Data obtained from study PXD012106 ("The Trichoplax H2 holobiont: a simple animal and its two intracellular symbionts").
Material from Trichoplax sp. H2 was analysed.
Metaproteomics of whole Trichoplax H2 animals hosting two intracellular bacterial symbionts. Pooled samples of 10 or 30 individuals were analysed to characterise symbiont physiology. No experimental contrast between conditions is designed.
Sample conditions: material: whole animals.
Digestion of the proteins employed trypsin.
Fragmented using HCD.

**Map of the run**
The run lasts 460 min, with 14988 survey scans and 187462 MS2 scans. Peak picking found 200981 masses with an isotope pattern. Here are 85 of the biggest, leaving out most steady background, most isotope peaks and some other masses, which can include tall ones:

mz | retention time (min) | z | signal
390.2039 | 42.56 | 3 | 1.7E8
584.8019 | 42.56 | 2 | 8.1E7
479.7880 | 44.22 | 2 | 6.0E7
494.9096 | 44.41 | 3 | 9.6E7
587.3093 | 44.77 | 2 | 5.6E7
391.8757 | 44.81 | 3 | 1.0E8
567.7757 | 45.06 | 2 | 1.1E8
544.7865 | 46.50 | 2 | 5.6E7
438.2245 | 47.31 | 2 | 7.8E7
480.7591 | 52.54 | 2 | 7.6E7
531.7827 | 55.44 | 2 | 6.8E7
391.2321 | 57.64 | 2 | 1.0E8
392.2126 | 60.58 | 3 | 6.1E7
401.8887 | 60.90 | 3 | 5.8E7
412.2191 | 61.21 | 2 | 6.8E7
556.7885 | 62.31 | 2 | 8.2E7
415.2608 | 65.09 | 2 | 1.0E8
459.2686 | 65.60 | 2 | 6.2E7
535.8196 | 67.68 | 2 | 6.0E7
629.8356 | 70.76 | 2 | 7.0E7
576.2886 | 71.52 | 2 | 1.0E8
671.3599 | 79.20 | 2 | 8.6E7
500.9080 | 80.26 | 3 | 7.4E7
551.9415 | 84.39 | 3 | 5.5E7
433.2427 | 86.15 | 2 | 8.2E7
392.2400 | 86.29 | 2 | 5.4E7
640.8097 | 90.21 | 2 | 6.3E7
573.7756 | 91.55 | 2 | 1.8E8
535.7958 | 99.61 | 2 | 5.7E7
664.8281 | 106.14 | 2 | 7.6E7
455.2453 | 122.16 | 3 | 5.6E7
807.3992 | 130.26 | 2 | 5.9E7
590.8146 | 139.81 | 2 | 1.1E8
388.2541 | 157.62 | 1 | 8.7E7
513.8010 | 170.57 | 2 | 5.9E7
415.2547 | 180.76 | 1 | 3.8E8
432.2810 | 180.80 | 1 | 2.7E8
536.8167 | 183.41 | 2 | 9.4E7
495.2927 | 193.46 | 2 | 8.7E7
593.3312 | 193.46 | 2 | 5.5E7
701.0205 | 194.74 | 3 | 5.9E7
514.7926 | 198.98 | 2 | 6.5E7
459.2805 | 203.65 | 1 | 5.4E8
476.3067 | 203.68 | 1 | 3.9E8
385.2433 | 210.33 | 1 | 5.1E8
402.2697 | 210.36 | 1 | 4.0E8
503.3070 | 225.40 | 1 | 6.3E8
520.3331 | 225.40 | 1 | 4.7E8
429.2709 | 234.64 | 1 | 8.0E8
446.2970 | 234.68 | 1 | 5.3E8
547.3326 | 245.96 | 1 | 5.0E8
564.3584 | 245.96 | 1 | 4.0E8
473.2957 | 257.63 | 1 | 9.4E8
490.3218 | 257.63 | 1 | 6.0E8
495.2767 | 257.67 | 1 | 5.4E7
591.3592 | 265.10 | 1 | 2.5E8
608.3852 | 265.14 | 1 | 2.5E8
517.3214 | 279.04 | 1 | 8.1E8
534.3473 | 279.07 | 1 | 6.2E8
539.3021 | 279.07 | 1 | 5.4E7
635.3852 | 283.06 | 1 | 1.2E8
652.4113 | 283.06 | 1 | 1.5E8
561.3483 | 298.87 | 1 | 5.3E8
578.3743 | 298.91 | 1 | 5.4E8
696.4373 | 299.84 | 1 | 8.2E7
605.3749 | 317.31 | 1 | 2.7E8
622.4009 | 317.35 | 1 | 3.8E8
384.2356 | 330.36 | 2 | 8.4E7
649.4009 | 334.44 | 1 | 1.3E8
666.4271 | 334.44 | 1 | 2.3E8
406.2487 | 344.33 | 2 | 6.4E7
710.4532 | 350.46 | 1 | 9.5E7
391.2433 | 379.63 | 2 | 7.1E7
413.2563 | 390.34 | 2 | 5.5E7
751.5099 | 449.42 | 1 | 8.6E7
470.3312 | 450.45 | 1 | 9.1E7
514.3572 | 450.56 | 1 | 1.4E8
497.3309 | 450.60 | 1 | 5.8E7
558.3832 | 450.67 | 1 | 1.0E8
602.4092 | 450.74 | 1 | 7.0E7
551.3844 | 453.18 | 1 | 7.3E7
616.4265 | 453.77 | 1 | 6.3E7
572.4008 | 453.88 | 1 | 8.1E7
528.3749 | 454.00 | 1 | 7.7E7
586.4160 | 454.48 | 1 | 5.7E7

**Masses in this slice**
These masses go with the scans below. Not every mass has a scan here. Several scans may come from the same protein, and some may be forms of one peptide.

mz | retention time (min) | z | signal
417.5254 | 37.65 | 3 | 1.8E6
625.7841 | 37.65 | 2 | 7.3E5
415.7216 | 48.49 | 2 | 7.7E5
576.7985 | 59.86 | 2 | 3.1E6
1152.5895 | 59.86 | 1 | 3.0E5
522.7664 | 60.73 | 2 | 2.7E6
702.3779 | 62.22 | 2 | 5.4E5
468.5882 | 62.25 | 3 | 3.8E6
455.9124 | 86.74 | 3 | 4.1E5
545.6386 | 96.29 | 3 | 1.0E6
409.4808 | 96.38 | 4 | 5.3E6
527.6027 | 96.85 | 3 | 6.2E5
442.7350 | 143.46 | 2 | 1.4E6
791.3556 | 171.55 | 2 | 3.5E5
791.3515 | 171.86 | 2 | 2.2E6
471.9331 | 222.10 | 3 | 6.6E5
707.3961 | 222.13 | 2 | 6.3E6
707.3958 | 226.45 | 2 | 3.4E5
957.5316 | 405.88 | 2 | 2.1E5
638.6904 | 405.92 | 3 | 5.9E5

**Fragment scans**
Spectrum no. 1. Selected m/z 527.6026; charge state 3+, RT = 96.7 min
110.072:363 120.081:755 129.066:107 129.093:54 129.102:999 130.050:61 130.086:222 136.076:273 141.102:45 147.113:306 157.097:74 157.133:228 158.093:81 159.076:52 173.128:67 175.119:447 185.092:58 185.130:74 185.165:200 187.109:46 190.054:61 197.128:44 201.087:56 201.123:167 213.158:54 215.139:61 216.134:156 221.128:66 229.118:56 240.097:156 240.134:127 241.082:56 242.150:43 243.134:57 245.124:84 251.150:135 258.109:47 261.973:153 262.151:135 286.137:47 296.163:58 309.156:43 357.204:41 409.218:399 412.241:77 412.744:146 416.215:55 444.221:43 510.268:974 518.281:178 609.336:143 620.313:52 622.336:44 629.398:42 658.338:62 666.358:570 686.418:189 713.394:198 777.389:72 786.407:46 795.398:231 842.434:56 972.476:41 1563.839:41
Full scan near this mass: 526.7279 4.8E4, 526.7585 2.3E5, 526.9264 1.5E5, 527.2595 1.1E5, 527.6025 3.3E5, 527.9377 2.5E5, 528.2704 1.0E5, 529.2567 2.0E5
ID: SKEALEQEGVTFSR
Probability: 98%
Source protein: Small ribosomal subunit protein mS23 (TRIADDRAFT_52685, B3RJU9, Trichoplax adhaerens)
Peak identities: 129.102: int GV-CO, 510.268: y_4, 120.081: imm F, 666.358: y_6, 175.119: y_1, 409.218: y_3, 795.398: y_7, 157.133: int AL-CO, 201.123: int VT, 216.134: b_2, 240.097: int EQ-H2O, 609.336: y_5, 262.151: y_2, 245.124: y_2-NH3, 158.093: y_1-NH3, 157.097: int GV, 185.130: int AL, 777.389: y_7-H2O, 173.128: int VT-CO, 658.338: b_6, 215.139: int LE-CO, 296.163: y_5-H2O 2+, 243.134: int LE, 201.087: int EA, 416.215: b_4, 258.109: int EQ, 786.407: b_7

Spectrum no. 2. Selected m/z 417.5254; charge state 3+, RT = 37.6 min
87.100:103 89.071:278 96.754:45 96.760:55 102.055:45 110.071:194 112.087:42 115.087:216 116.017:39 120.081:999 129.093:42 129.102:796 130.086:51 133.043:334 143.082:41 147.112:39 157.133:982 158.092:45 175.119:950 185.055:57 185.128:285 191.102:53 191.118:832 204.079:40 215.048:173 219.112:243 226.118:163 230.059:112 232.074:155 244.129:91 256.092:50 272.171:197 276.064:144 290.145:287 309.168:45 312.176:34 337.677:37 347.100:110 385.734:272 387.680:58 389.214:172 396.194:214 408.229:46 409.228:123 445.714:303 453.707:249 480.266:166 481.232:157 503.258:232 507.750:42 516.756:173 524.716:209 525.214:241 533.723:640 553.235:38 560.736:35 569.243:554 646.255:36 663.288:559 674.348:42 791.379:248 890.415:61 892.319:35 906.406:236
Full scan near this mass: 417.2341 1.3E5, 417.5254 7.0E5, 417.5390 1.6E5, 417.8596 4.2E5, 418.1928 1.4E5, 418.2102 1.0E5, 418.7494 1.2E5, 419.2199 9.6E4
ID: LAC[+57.0215]DKC[+57.0215]NVDR
Probability: 99%
Source protein: Dolichyl-diphosphooligosaccharide--protein glycosyltransferase subunit 2 (TRIADDRAFT_64329, B3SAA0, Trichoplax adhaerens)
Peak identities: 157.133: a_2, 175.119: y_1, 533.723: y_8 2+, 663.288: y_5, 569.243: y_9 2+, 133.043: imm C(cam), 290.145: y_2, 185.128: b_2, 453.707: y_7 2+, 791.379: y_6, 525.214: y_8-NH3 2+, 906.406: y_7, 503.258: y_4, 396.194: y_6 2+, 524.716: y_8-H2O 2+, 389.214: y_3, 232.074: int AC[+57.0215], 276.064: int C[+57.0215]D, 347.100: int AC[+57.0215]D, 244.129: int DK, 387.680: y_6-NH3 2+, 158.092: y_1-NH3, 112.087: imm R-NH3, 204.079: int AC[+57.0215]-CO, 646.255: y_5-NH3

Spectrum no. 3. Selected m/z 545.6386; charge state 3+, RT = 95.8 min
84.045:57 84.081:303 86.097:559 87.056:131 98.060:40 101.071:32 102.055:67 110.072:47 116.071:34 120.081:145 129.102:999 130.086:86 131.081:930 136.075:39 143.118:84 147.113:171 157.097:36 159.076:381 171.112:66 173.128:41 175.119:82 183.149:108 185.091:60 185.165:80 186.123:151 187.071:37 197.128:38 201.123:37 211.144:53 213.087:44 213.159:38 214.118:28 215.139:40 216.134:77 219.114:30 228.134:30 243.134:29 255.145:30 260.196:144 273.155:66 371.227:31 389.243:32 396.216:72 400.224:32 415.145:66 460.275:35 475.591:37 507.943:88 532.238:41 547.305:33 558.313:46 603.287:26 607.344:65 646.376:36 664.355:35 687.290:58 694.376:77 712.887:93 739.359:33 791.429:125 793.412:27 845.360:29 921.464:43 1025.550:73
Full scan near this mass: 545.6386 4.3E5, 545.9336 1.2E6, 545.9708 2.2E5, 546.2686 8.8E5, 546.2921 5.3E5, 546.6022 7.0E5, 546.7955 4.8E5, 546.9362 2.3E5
ID: IPPSSKPEIQHVFR
Probability: 90%
Source protein: Dolichyl-diphosphooligosaccharide--protein glycosyltransferase subunit 2 (TRIADDRAFT_64329, B3SAA0, Trichoplax adhaerens)
Peak identities: 86.097: imm L/I, 84.081: imm K-NH3, 120.081: imm F, 183.149: a_2, 712.887: y_12 2+, 507.943: y_13 3+, 175.119: y_1, 1025.550: y_8, 102.055: imm E, 84.045: imm E-H2O, 211.144: b_2, 110.072: imm H, 558.313: y_4, 475.591: y_12 3+, 664.355: y_11 2+, 101.071: imm Q
Probably co-isolated: VAGAM[+15.9949]VGELTK, 2+, precursor 546.29. Ions: 147.113: y_1, 171.112: b_2, 228.134: b_3, 547.305: y_5, 646.376: y_6, 793.412: y_7, 921.464: y_9

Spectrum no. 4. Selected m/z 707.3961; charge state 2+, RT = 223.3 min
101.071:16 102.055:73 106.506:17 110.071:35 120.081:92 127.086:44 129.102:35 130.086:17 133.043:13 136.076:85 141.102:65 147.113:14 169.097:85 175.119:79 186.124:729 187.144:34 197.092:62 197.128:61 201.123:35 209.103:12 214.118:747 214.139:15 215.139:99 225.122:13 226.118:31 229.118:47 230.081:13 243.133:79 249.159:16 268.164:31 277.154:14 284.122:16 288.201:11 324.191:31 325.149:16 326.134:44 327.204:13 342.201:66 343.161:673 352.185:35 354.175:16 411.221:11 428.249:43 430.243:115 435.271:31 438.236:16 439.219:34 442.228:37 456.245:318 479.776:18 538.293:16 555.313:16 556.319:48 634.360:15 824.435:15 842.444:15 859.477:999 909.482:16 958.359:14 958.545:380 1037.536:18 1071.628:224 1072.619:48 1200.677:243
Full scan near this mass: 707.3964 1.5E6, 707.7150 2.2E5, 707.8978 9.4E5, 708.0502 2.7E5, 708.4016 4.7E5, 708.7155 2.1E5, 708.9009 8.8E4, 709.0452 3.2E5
ID: NVEIVPQQAFLR
Probability: 99%
Source protein: Dolichyl-diphosphooligosaccharide--protein glycosyltransferase subunit 2 (TRIADDRAFT_64329, B3SAA0, Trichoplax adhaerens)
Peak identities: 859.477: y_7, 214.118: b_2, 186.124: a_2, 343.161: b_3, 958.545: y_8, 456.245: b_4, 1200.677: y_10, 1071.628: y_9, 430.243: y_7 2+, 215.139: int EI-CO, 120.081: imm F, 175.119: y_1, 243.133: int EI, 102.055: imm E, 342.201: int VEI, 197.092: b_2-NH3, 197.128: int VP, 229.118: int VE, 326.134: b_3-NH3, 428.249: a_4, 201.123: int VE-CO, 439.219: b_4-NH3, 226.118: int PQ, 324.191: int VEI-H2O, 435.271: y_3, 479.776: y_8 2+, 101.071: imm Q, 438.236: b_4-H2O, 555.313: b_5, 354.175: int PQQ, 325.149: b_3-H2O, 842.444: y_7-NH3, 225.122: int EI-H2O, 288.201: y_2

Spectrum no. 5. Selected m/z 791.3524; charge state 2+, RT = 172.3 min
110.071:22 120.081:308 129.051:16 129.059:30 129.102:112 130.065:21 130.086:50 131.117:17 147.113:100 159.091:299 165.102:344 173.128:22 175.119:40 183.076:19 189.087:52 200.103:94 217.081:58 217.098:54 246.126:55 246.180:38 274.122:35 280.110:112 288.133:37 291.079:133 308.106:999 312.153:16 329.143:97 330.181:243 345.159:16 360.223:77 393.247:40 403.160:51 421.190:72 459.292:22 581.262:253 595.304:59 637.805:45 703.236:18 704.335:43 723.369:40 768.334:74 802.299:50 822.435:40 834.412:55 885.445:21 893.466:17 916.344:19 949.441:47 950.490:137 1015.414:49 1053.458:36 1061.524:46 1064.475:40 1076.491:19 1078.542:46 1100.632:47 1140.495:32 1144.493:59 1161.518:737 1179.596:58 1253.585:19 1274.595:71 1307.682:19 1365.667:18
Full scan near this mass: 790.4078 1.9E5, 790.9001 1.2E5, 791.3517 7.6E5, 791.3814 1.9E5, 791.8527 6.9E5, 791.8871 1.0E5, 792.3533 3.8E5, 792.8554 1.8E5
ID: FC[+57.0215]IPDDC[+57.0215]TNVNVK
Probability: 99%
Source protein: Uncharacterized protein (TRIADDRAFT_62081, B3SCS6, Trichoplax adhaerens)
Peak identities: 308.106: b_2, 1161.518: y_10, 120.081: imm F, 581.262: y_10 2+, 129.102: y_1-H2O, 280.110: a_2, 147.113: y_1, 360.223: y_3, 421.190: b_3, 1274.595: y_11, 1144.493: y_10-NH3, 246.126: int C[+57.0215]I-CO, 834.412: y_7, 130.086: y_1-NH3, 949.441: y_8, 637.805: y_11 2+, 1064.475: y_9, 246.180: y_2, 274.122: int C[+57.0215]I, 459.292: y_4, 703.236: int PDDC[+57.0215]TN
Probably co-isolated: SEWTQGAVQSDFVK, 2+, precursor 791.38. Ions: 217.081: b_2, 393.247: y_3, 403.160: b_3, 595.304: y_5, 723.369: y_6, 822.435: y_7, 893.466: y_8, 950.490: y_9, 1179.596: y_11

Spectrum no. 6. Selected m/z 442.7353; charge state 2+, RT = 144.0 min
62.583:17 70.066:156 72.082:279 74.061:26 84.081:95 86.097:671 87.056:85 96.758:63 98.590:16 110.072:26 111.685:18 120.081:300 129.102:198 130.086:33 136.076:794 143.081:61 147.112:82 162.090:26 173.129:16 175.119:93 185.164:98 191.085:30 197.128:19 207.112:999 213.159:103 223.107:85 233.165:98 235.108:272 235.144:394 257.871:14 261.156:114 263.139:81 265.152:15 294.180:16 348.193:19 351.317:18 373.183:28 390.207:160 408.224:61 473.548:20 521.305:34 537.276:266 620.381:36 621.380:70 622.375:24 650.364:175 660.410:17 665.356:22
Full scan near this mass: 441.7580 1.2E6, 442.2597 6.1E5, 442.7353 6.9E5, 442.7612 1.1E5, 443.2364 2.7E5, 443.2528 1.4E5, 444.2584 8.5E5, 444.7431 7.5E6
ID: SFLFTNR
Probability: 35%
Other contenders: something unlisted 65%
Source protein: Dolichyl-diphosphooligosaccharide--protein glycosyltransferase subunit 2 (TRIADDRAFT_64329, B3SAA0, Trichoplax adhaerens), if the peptide is right
Peak identities: 207.112: a_2, 86.097: imm L/I, 120.081: imm F, 235.108: b_2, 537.276: y_4, 650.364: y_5, 390.207: y_3, 175.119: y_1, 87.056: imm N, 373.183: y_3-NH3, 74.061: imm T, 348.193: b_3

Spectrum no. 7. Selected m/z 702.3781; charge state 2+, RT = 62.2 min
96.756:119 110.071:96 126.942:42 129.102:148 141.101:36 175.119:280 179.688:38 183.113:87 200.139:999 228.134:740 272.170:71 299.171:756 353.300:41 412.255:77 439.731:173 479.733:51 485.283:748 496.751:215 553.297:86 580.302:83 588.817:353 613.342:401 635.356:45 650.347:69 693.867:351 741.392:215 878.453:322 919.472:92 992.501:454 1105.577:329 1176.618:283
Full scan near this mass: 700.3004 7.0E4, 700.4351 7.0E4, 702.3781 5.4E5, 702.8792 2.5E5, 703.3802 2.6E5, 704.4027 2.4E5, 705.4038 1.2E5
ID: NIALNHQQPNVR
Probability: 99%
Source protein: Uncharacterized protein (TRIADDRAFT_62081, B3SCS6, Trichoplax adhaerens)
Peak identities: 200.139: a_2, 299.171: b_3, 485.283: y_4, 228.134: b_2, 992.501: y_8, 613.342: y_5, 588.817: y_10 2+, 693.867: p-NH3 2+, 1105.577: y_9, 878.453: y_7, 1176.618: y_10, 175.119: y_1, 496.751: y_8 2+, 741.392: y_6, 439.731: y_7 2+, 110.071: imm H, 919.472: b_8, 553.297: y_9 2+, 580.302: y_10-NH3 2+, 412.255: b_4

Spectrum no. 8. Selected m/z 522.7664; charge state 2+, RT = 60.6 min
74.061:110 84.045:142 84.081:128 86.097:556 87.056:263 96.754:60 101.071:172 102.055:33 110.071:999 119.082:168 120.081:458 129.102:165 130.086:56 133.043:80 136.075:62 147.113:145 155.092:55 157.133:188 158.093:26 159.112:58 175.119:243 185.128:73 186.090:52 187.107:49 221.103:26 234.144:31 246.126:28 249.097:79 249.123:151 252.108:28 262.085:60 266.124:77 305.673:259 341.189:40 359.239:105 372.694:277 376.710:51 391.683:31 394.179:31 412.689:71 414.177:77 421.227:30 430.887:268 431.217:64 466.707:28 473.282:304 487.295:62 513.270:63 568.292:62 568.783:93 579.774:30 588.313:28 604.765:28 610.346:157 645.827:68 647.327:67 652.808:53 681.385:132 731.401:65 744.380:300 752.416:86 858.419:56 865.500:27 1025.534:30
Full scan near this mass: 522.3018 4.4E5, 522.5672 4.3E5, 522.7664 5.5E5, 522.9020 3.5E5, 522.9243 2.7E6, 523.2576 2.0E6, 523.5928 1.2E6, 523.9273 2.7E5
ID: VSNPC[+57.0215]VNVR
Probability: 90%
Source protein: Uncharacterized protein (TRIADDRAFT_62081, B3SCS6, Trichoplax adhaerens)
Peak identities: 744.380: y_6, 372.694: y_6 2+, 87.056: imm N, 175.119: y_1, 133.043: imm C(cam), 647.327: y_5, 487.295: y_4, 159.112: a_2, 858.419: y_7, 187.107: b_2, 158.093: y_1-NH3
Probably co-isolated: FEHQC[+57.0215]LAAHNALR, 3+, precursor 522.92. Ions: 359.239: y_3, 414.177: b_3, 473.282: y_4, 752.416: y_7, 865.500: y_8, 1025.534: y_9

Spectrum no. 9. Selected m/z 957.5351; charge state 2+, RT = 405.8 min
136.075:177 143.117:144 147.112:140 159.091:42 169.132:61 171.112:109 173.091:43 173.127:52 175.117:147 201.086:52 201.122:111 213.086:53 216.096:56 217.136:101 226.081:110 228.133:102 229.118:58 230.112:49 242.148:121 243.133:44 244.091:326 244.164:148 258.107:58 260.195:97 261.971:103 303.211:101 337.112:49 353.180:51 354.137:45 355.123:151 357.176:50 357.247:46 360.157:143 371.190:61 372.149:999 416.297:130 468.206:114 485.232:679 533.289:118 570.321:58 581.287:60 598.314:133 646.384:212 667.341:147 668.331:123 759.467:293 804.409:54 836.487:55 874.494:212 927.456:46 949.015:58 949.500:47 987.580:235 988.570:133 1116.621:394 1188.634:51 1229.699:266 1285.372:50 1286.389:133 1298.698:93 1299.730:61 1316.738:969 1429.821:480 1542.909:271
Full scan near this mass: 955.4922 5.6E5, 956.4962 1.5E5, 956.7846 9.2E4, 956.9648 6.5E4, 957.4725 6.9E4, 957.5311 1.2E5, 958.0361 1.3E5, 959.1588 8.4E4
ID: NEQLLSLELDITELRK
Probability: 99%
Source protein: Dolichyl-diphosphooligosaccharide--protein glycosyltransferase subunit 2 (TRIADDRAFT_64329, B3SAA0, Trichoplax adhaerens)
Peak identities: 372.149: b_3, 1316.738: y_11, 485.232: b_4, 1429.821: y_12, 1116.621: y_9, 244.091: b_2, 759.467: y_6, 1542.909: y_13, 1229.699: y_10, 987.580: y_8, 874.494: y_7, 646.384: y_5, 355.123: b_3-NH3, 667.341: b_6-H2O, 147.112: y_1, 598.314: b_5, 416.297: y_3, 668.331: b_6-NH3, 242.148: int QL, 468.206: b_4-NH3, 201.122: int LS, 226.081: b_2-H2O, 303.211: y_2, 371.190: int EQL, 581.287: b_5-NH3, 949.015: p-NH3 2+, 570.321: a_5, 258.107: int EQ, 229.118: int LD, 216.096: a_2, 173.127: int LS-CO, 353.180: int EQL-H2O, 230.112: int EQ-CO, 354.137: b_3-H2O, 243.133: int LE

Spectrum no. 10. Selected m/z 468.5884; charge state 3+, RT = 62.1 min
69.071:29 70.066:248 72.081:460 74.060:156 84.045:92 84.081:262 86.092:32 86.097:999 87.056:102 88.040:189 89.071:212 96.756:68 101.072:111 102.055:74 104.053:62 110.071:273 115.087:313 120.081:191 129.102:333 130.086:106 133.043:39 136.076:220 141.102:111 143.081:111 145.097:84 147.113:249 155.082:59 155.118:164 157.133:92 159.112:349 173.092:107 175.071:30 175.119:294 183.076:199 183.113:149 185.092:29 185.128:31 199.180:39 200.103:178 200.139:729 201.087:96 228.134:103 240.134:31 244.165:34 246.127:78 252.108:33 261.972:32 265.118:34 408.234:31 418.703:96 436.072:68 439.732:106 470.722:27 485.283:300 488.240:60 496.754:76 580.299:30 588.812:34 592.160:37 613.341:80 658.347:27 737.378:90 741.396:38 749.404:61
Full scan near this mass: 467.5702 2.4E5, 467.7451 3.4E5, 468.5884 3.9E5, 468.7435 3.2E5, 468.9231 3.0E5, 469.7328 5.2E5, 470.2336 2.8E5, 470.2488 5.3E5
The same neutral mass as scan 7, at another charge and at about the same time. Recurring here: that scan's b_2, y_1, y_4, y_5, y_6, y_7 2+, y_8 2+ and y_10 2+.
ID: NIALNHQQPNVR
Probability: 99%
Source protein: Uncharacterized protein (TRIADDRAFT_62081, B3SCS6, Trichoplax adhaerens)
Peak identities: 86.097: imm L/I, 200.139: a_2, 72.081: imm V, 485.283: y_4, 175.119: y_1, 110.071: imm H, 70.066: imm P, 101.072: imm Q, 439.732: y_7 2+, 228.134: b_2, 87.056: a_1, 84.045: imm Q-NH3, 157.133: int IA-CO, 613.341: y_5, 496.754: y_8 2+, 488.240: y_8-NH3 2+, 741.396: y_6, 588.812: y_10 2+, 252.108: int NH, 185.128: int IA, 580.299: y_10-NH3 2+

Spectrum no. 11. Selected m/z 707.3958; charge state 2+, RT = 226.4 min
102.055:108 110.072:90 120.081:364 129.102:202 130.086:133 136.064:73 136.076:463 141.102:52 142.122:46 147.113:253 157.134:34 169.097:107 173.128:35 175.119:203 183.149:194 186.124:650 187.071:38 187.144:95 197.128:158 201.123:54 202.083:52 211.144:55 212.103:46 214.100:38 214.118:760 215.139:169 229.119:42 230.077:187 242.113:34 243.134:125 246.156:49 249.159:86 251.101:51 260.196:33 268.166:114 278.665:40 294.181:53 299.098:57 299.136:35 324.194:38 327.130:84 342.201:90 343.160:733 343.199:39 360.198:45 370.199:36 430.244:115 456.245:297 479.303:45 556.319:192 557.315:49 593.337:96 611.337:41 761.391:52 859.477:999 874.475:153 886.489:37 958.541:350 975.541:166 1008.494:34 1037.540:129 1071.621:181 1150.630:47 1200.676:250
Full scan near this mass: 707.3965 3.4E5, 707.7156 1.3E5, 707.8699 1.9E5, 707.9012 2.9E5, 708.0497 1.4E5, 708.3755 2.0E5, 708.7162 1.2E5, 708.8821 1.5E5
Same precursor as scan 4, but 3 min later. Recurring here: that scan's b_3, b_4, y_1, y_7, y_7 2+, y_8, y_9 and y_10.
ID: NVEIVPQQAFLR
Probability: 90%
Source protein: Dolichyl-diphosphooligosaccharide--protein glycosyltransferase subunit 2 (TRIADDRAFT_64329, B3SAA0, Trichoplax adhaerens)
Peak identities: 859.477: y_7, 214.118: b_2, 343.160: b_3, 186.124: a_2, 120.081: imm F, 958.541: y_8, 456.245: b_4, 1200.676: y_10, 175.119: y_1, 1071.621: y_9, 215.139: int EI-CO, 197.128: int VP, 243.134: int EI, 430.244: y_7 2+, 102.055: imm E, 342.201: int VEI, 201.123: int VE-CO, 229.119: int VE, 324.194: int VEI-H2O

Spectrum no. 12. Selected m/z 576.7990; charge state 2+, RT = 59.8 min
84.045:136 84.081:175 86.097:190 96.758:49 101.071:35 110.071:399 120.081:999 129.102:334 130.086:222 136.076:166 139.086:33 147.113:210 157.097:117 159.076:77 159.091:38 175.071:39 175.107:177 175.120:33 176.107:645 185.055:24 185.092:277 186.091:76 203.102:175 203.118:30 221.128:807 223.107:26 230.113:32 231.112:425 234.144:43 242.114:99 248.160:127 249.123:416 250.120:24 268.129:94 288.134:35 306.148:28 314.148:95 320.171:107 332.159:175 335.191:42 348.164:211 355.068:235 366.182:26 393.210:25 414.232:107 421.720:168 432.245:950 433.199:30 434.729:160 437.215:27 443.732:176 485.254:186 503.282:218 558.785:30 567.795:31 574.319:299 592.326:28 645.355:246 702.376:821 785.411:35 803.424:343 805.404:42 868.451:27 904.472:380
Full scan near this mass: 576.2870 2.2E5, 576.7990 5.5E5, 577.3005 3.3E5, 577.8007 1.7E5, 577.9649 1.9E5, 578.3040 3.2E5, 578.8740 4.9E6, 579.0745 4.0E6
ID: FTTTGAAAPSTK
Probability: 99%
Source protein: Dolichyl-diphosphooligosaccharide--protein glycosyltransferase subunit 2 (TRIADDRAFT_64329, B3SAA0, Trichoplax adhaerens)
Peak identities: 120.081: imm F, 432.245: y_4, 702.376: y_8, 221.128: a_2, 231.112: b_2-H2O, 249.123: b_2, 904.472: y_10, 803.424: y_9, 129.102: y_1-H2O, 574.319: y_6, 185.092: int PS, 645.355: y_7, 130.086: y_1-NH3, 503.282: y_5, 147.113: y_1, 175.107: int TT-CO, 443.732: y_10-H2O 2+, 203.102: int TT, 332.159: b_3-H2O, 84.081: imm K-NH3, 248.160: y_2, 157.097: int PS-CO, 414.232: y_4-H2O, 159.076: int TG, 335.191: y_3, 785.411: y_9-H2O, 230.113: int TGA, 567.795: p-H2O 2+, 393.210: y_9-H2O 2+

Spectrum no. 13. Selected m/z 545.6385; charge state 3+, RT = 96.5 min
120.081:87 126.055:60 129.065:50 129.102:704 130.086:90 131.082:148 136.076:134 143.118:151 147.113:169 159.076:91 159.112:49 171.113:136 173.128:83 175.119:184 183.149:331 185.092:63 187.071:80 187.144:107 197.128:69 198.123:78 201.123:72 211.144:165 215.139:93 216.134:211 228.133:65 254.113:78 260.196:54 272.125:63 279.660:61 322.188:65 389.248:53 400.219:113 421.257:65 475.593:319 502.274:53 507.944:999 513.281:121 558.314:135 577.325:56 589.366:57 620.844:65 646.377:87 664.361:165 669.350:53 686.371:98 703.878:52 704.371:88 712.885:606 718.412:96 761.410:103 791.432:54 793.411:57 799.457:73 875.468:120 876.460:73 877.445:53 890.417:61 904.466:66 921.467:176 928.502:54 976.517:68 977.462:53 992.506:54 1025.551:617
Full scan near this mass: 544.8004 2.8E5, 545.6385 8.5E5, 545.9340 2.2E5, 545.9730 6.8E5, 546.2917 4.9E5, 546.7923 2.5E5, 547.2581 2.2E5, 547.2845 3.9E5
The same precursor as scan 3. Recurring here: that scan's b_2, y_1, y_4, y_8, y_11 2+, y_12 2+, y_12 3+ and y_13 3+.
ID: IPPSSKPEIQHVFR
Probability: 99%
Source protein: Dolichyl-diphosphooligosaccharide--protein glycosyltransferase subunit 2 (TRIADDRAFT_64329, B3SAA0, Trichoplax adhaerens)
Peak identities: 507.944: y_13 3+, 1025.551: y_8, 712.885: y_12 2+, 183.149: a_2, 475.593: y_12 3+, 175.119: y_1, 211.144: b_2, 664.361: y_11 2+, 558.314: y_4, 513.281: y_8 2+, 400.219: int PSSK, 761.410: y_13 2+, 686.371: y_5, 704.371: y_12-NH3 2+, 120.081: imm F, 254.113: int PSS-H2O, 799.457: y_6, 421.257: y_3, 322.188: y_2, 620.844: y_10 2+, 272.125: int PSS, 279.660: y_4 2+, 577.325: y_9 2+, 928.502: y_7, 669.350: y_5-NH3, 703.878: y_12-H2O 2+
Probably co-isolated: VAGAM[+15.9949]VGELTK, 2+, precursor 546.29. Ions: 147.113: y_1, 171.113: b_2, 228.133: b_3, 646.377: y_6, 793.411: y_7, 921.467: y_9, 992.506: y_10

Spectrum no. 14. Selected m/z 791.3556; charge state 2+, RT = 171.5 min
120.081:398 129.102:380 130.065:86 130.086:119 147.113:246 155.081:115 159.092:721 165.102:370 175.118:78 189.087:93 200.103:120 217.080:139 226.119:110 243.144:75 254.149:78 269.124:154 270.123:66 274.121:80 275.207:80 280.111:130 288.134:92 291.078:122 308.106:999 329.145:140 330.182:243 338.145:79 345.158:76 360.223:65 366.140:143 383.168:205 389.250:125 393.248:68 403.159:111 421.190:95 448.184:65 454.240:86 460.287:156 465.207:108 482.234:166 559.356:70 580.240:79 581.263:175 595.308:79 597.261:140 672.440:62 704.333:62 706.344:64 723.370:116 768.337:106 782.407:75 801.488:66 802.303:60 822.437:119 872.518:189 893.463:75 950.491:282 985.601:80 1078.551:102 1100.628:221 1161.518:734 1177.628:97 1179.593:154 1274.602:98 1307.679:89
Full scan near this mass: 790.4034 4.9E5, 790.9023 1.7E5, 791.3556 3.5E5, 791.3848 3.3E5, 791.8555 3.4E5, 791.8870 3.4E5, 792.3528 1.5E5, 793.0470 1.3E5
The same precursor as scan 5. Shared peaks include that scan's b_2, b_3, y_1, y_3, y_10, y_10 2+ and y_11.
ID: FC[+57.0215]IPDDC[+57.0215]TNVNVK
Probability: 90%
Source protein: Uncharacterized protein (TRIADDRAFT_62081, B3SCS6, Trichoplax adhaerens)
Peak identities: 308.106: b_2, 1161.518: y_10, 120.081: imm F, 129.102: y_1-H2O, 147.113: y_1, 581.263: y_10 2+, 280.111: a_2, 130.086: y_1-NH3, 1274.602: y_11, 421.190: b_3, 360.223: y_3
Probably co-isolated: SEWTQGAVQSDFVK, 2+, precursor 791.38. Ions: 217.080: b_2, 393.248: y_3, 403.159: b_3, 595.308: y_5, 723.370: y_6, 822.437: y_7, 950.491: y_9, 1078.551: y_10, 1179.593: y_11

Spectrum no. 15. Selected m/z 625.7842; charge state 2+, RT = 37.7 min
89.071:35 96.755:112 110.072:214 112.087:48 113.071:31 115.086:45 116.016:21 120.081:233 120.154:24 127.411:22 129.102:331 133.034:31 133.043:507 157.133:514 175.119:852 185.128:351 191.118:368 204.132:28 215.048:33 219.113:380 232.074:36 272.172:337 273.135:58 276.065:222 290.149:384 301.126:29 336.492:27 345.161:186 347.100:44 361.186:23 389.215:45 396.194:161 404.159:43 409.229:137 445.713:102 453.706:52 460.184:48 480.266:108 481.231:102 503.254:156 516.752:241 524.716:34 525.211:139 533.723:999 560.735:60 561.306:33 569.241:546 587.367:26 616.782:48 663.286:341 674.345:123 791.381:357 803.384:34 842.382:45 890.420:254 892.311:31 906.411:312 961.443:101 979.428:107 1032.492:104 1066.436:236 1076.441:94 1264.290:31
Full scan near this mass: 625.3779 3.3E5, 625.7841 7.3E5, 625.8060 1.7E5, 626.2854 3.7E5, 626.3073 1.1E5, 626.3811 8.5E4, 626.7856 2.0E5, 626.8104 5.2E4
The same neutral mass as scan 2, at another charge and at about the same time. Shared peaks include that scan's y_4, y_5, y_6, y_6 2+, y_7, y_7 2+, y_8 2+ and y_9 2+.
ID: LAC[+57.0215]DKC[+57.0215]NVDR
Probability: 99%
Source protein: Dolichyl-diphosphooligosaccharide--protein glycosyltransferase subunit 2 (TRIADDRAFT_64329, B3SAA0, Trichoplax adhaerens)
Peak identities: 533.723: y_8 2+, 175.119: y_1, 569.241: y_9 2+, 157.133: a_2, 133.043: imm C(cam), 290.149: y_2, 791.381: y_6, 185.128: b_2, 663.286: y_5, 906.411: y_7, 1066.436: y_8, 276.065: int C[+57.0215]D, 345.161: b_3, 396.194: y_6 2+, 503.254: y_4, 525.211: y_8-NH3 2+, 1076.441: b_9, 560.735: y_9-NH3 2+, 453.706: y_7 2+, 616.782: p-H2O 2+, 112.087: imm R-NH3, 460.184: b_4, 389.215: y_3, 347.100: int AC[+57.0215]D, 404.159: int C[+57.0215]DK, 232.074: int AC[+57.0215], 524.716: y_8-H2O 2+

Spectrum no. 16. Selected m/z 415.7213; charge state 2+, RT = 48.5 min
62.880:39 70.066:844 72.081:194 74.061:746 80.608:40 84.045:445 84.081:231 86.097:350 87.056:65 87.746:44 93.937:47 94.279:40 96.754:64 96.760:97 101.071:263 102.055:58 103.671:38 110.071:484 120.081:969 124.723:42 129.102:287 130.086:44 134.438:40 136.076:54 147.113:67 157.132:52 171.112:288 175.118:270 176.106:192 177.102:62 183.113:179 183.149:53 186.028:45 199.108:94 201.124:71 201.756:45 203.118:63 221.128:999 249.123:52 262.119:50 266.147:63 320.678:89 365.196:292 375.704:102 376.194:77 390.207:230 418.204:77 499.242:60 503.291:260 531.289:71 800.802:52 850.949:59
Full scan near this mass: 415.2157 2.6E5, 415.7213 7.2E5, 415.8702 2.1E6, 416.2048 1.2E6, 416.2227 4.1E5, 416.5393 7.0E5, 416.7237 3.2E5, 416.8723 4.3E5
ID: TPTLQDR
Probability: 95%
Source protein: Uncharacterized protein (TRIADDRAFT_62081, B3SCS6, Trichoplax adhaerens)
Peak identities: 70.066: imm P, 74.061: a_1, 84.045: imm Q-NH3, 86.097: imm L/I, 365.196: y_6 2+, 171.112: a_2, 175.118: y_1, 101.071: imm Q, 199.108: b_2, 418.204: y_3, 531.289: y_4, 266.147: y_4 2+

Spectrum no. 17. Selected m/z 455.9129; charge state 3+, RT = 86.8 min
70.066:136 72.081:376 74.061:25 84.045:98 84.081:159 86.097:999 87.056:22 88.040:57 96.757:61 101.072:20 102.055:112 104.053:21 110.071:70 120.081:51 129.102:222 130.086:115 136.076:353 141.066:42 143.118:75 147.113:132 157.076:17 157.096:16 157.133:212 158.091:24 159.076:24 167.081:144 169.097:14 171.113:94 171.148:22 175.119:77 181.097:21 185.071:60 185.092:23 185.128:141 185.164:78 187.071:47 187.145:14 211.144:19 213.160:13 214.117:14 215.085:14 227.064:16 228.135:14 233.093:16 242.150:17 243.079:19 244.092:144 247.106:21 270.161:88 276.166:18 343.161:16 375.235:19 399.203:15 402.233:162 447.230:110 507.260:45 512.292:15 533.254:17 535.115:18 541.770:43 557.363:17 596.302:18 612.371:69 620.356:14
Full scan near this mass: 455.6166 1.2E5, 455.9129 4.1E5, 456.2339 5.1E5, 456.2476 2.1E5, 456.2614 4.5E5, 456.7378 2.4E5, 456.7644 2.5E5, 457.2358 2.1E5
ID: ALVGGLDNNHVTR
Probability: 70%
Other contenders: something unlisted 30%
Source protein: SH3 domain-containing protein (TRIADDRAFT_59211, B3S564, Trichoplax adhaerens), if the peptide is right
Peak identities: 86.097: imm L/I, 72.081: imm V, 157.133: a_2, 185.128: b_2, 175.119: y_1, 110.071: imm H, 88.040: imm D, 541.770: y_10 2+, 74.061: imm T, 158.091: y_1-NH3, 87.056: imm N, 375.235: y_3, 276.166: y_2, 533.254: y_10-NH3 2+, 343.161: int LDN, 512.292: y_4, 214.117: int VGG, 228.135: int GGL

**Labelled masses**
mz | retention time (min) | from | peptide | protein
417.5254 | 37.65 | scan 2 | LAC[+57.0215]DKC[+57.0215]NVDR | Dolichyl-diphosphooligosaccharide--protein glycosyltransferase subunit 2 (B3SAA0)
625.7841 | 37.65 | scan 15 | LAC[+57.0215]DKC[+57.0215]NVDR | Dolichyl-diphosphooligosaccharide--protein glycosyltransferase subunit 2 (B3SAA0)
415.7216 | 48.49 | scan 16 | TPTLQDR | Uncharacterized protein (B3SCS6)
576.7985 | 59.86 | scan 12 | FTTTGAAAPSTK | Dolichyl-diphosphooligosaccharide--protein glycosyltransferase subunit 2 (B3SAA0)
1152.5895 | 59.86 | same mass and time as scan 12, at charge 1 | FTTTGAAAPSTK | Dolichyl-diphosphooligosaccharide--protein glycosyltransferase subunit 2 (B3SAA0)
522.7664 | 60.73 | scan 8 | VSNPC[+57.0215]VNVR | Uncharacterized protein (B3SCS6)
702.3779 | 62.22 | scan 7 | NIALNHQQPNVR | Uncharacterized protein (B3SCS6)
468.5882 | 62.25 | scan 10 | NIALNHQQPNVR | Uncharacterized protein (B3SCS6)
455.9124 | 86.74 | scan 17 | ALVGGLDNNHVTR (uncertain) | SH3 domain-containing protein (B3S564), if the peptide is right
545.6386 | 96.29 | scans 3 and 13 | IPPSSKPEIQHVFR | Dolichyl-diphosphooligosaccharide--protein glycosyltransferase subunit 2 (B3SAA0)
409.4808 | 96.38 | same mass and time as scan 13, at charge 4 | IPPSSKPEIQHVFR | Dolichyl-diphosphooligosaccharide--protein glycosyltransferase subunit 2 (B3SAA0)
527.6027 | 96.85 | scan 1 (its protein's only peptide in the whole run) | SKEALEQEGVTFSR | Small ribosomal subunit protein mS23 (B3RJU9) (rests on one peptide)
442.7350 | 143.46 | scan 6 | SFLFTNR (only a guess) | Dolichyl-diphosphooligosaccharide--protein glycosyltransferase subunit 2 (B3SAA0), if the peptide is right
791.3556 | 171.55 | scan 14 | FC[+57.0215]IPDDC[+57.0215]TNVNVK | Uncharacterized protein (B3SCS6)
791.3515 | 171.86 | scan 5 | FC[+57.0215]IPDDC[+57.0215]TNVNVK | Uncharacterized protein (B3SCS6)
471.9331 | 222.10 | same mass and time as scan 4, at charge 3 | NVEIVPQQAFLR | Dolichyl-diphosphooligosaccharide--protein glycosyltransferase subunit 2 (B3SAA0)
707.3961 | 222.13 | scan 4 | NVEIVPQQAFLR | Dolichyl-diphosphooligosaccharide--protein glycosyltransferase subunit 2 (B3SAA0)
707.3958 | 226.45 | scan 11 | NVEIVPQQAFLR | Dolichyl-diphosphooligosaccharide--protein glycosyltransferase subunit 2 (B3SAA0)
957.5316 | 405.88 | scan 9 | NEQLLSLELDITELRK | Dolichyl-diphosphooligosaccharide--protein glycosyltransferase subunit 2 (B3SAA0)
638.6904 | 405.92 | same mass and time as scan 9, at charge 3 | NEQLLSLELDITELRK | Dolichyl-diphosphooligosaccharide--protein glycosyltransferase subunit 2 (B3SAA0)

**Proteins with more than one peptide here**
- Scans 2, 3, 4, 9, 11, 12, 13 and 15: 5 peptides of Dolichyl-diphosphooligosaccharide--protein glycosyltransferase subunit 2 (TRIADDRAFT_64329, B3SAA0, Trichoplax adhaerens). These scans cover residues 427-448, 456-471 and 506-531 of its 634 residues. Scan 6 may belong here too.
- Scans 5, 7, 8, 10, 14 and 16: 4 peptides of Uncharacterized protein (TRIADDRAFT_62081, B3SCS6, Trichoplax adhaerens). These scans cover residues 62-70, 179-191, 218-224 and 235-246 of its 330 residues.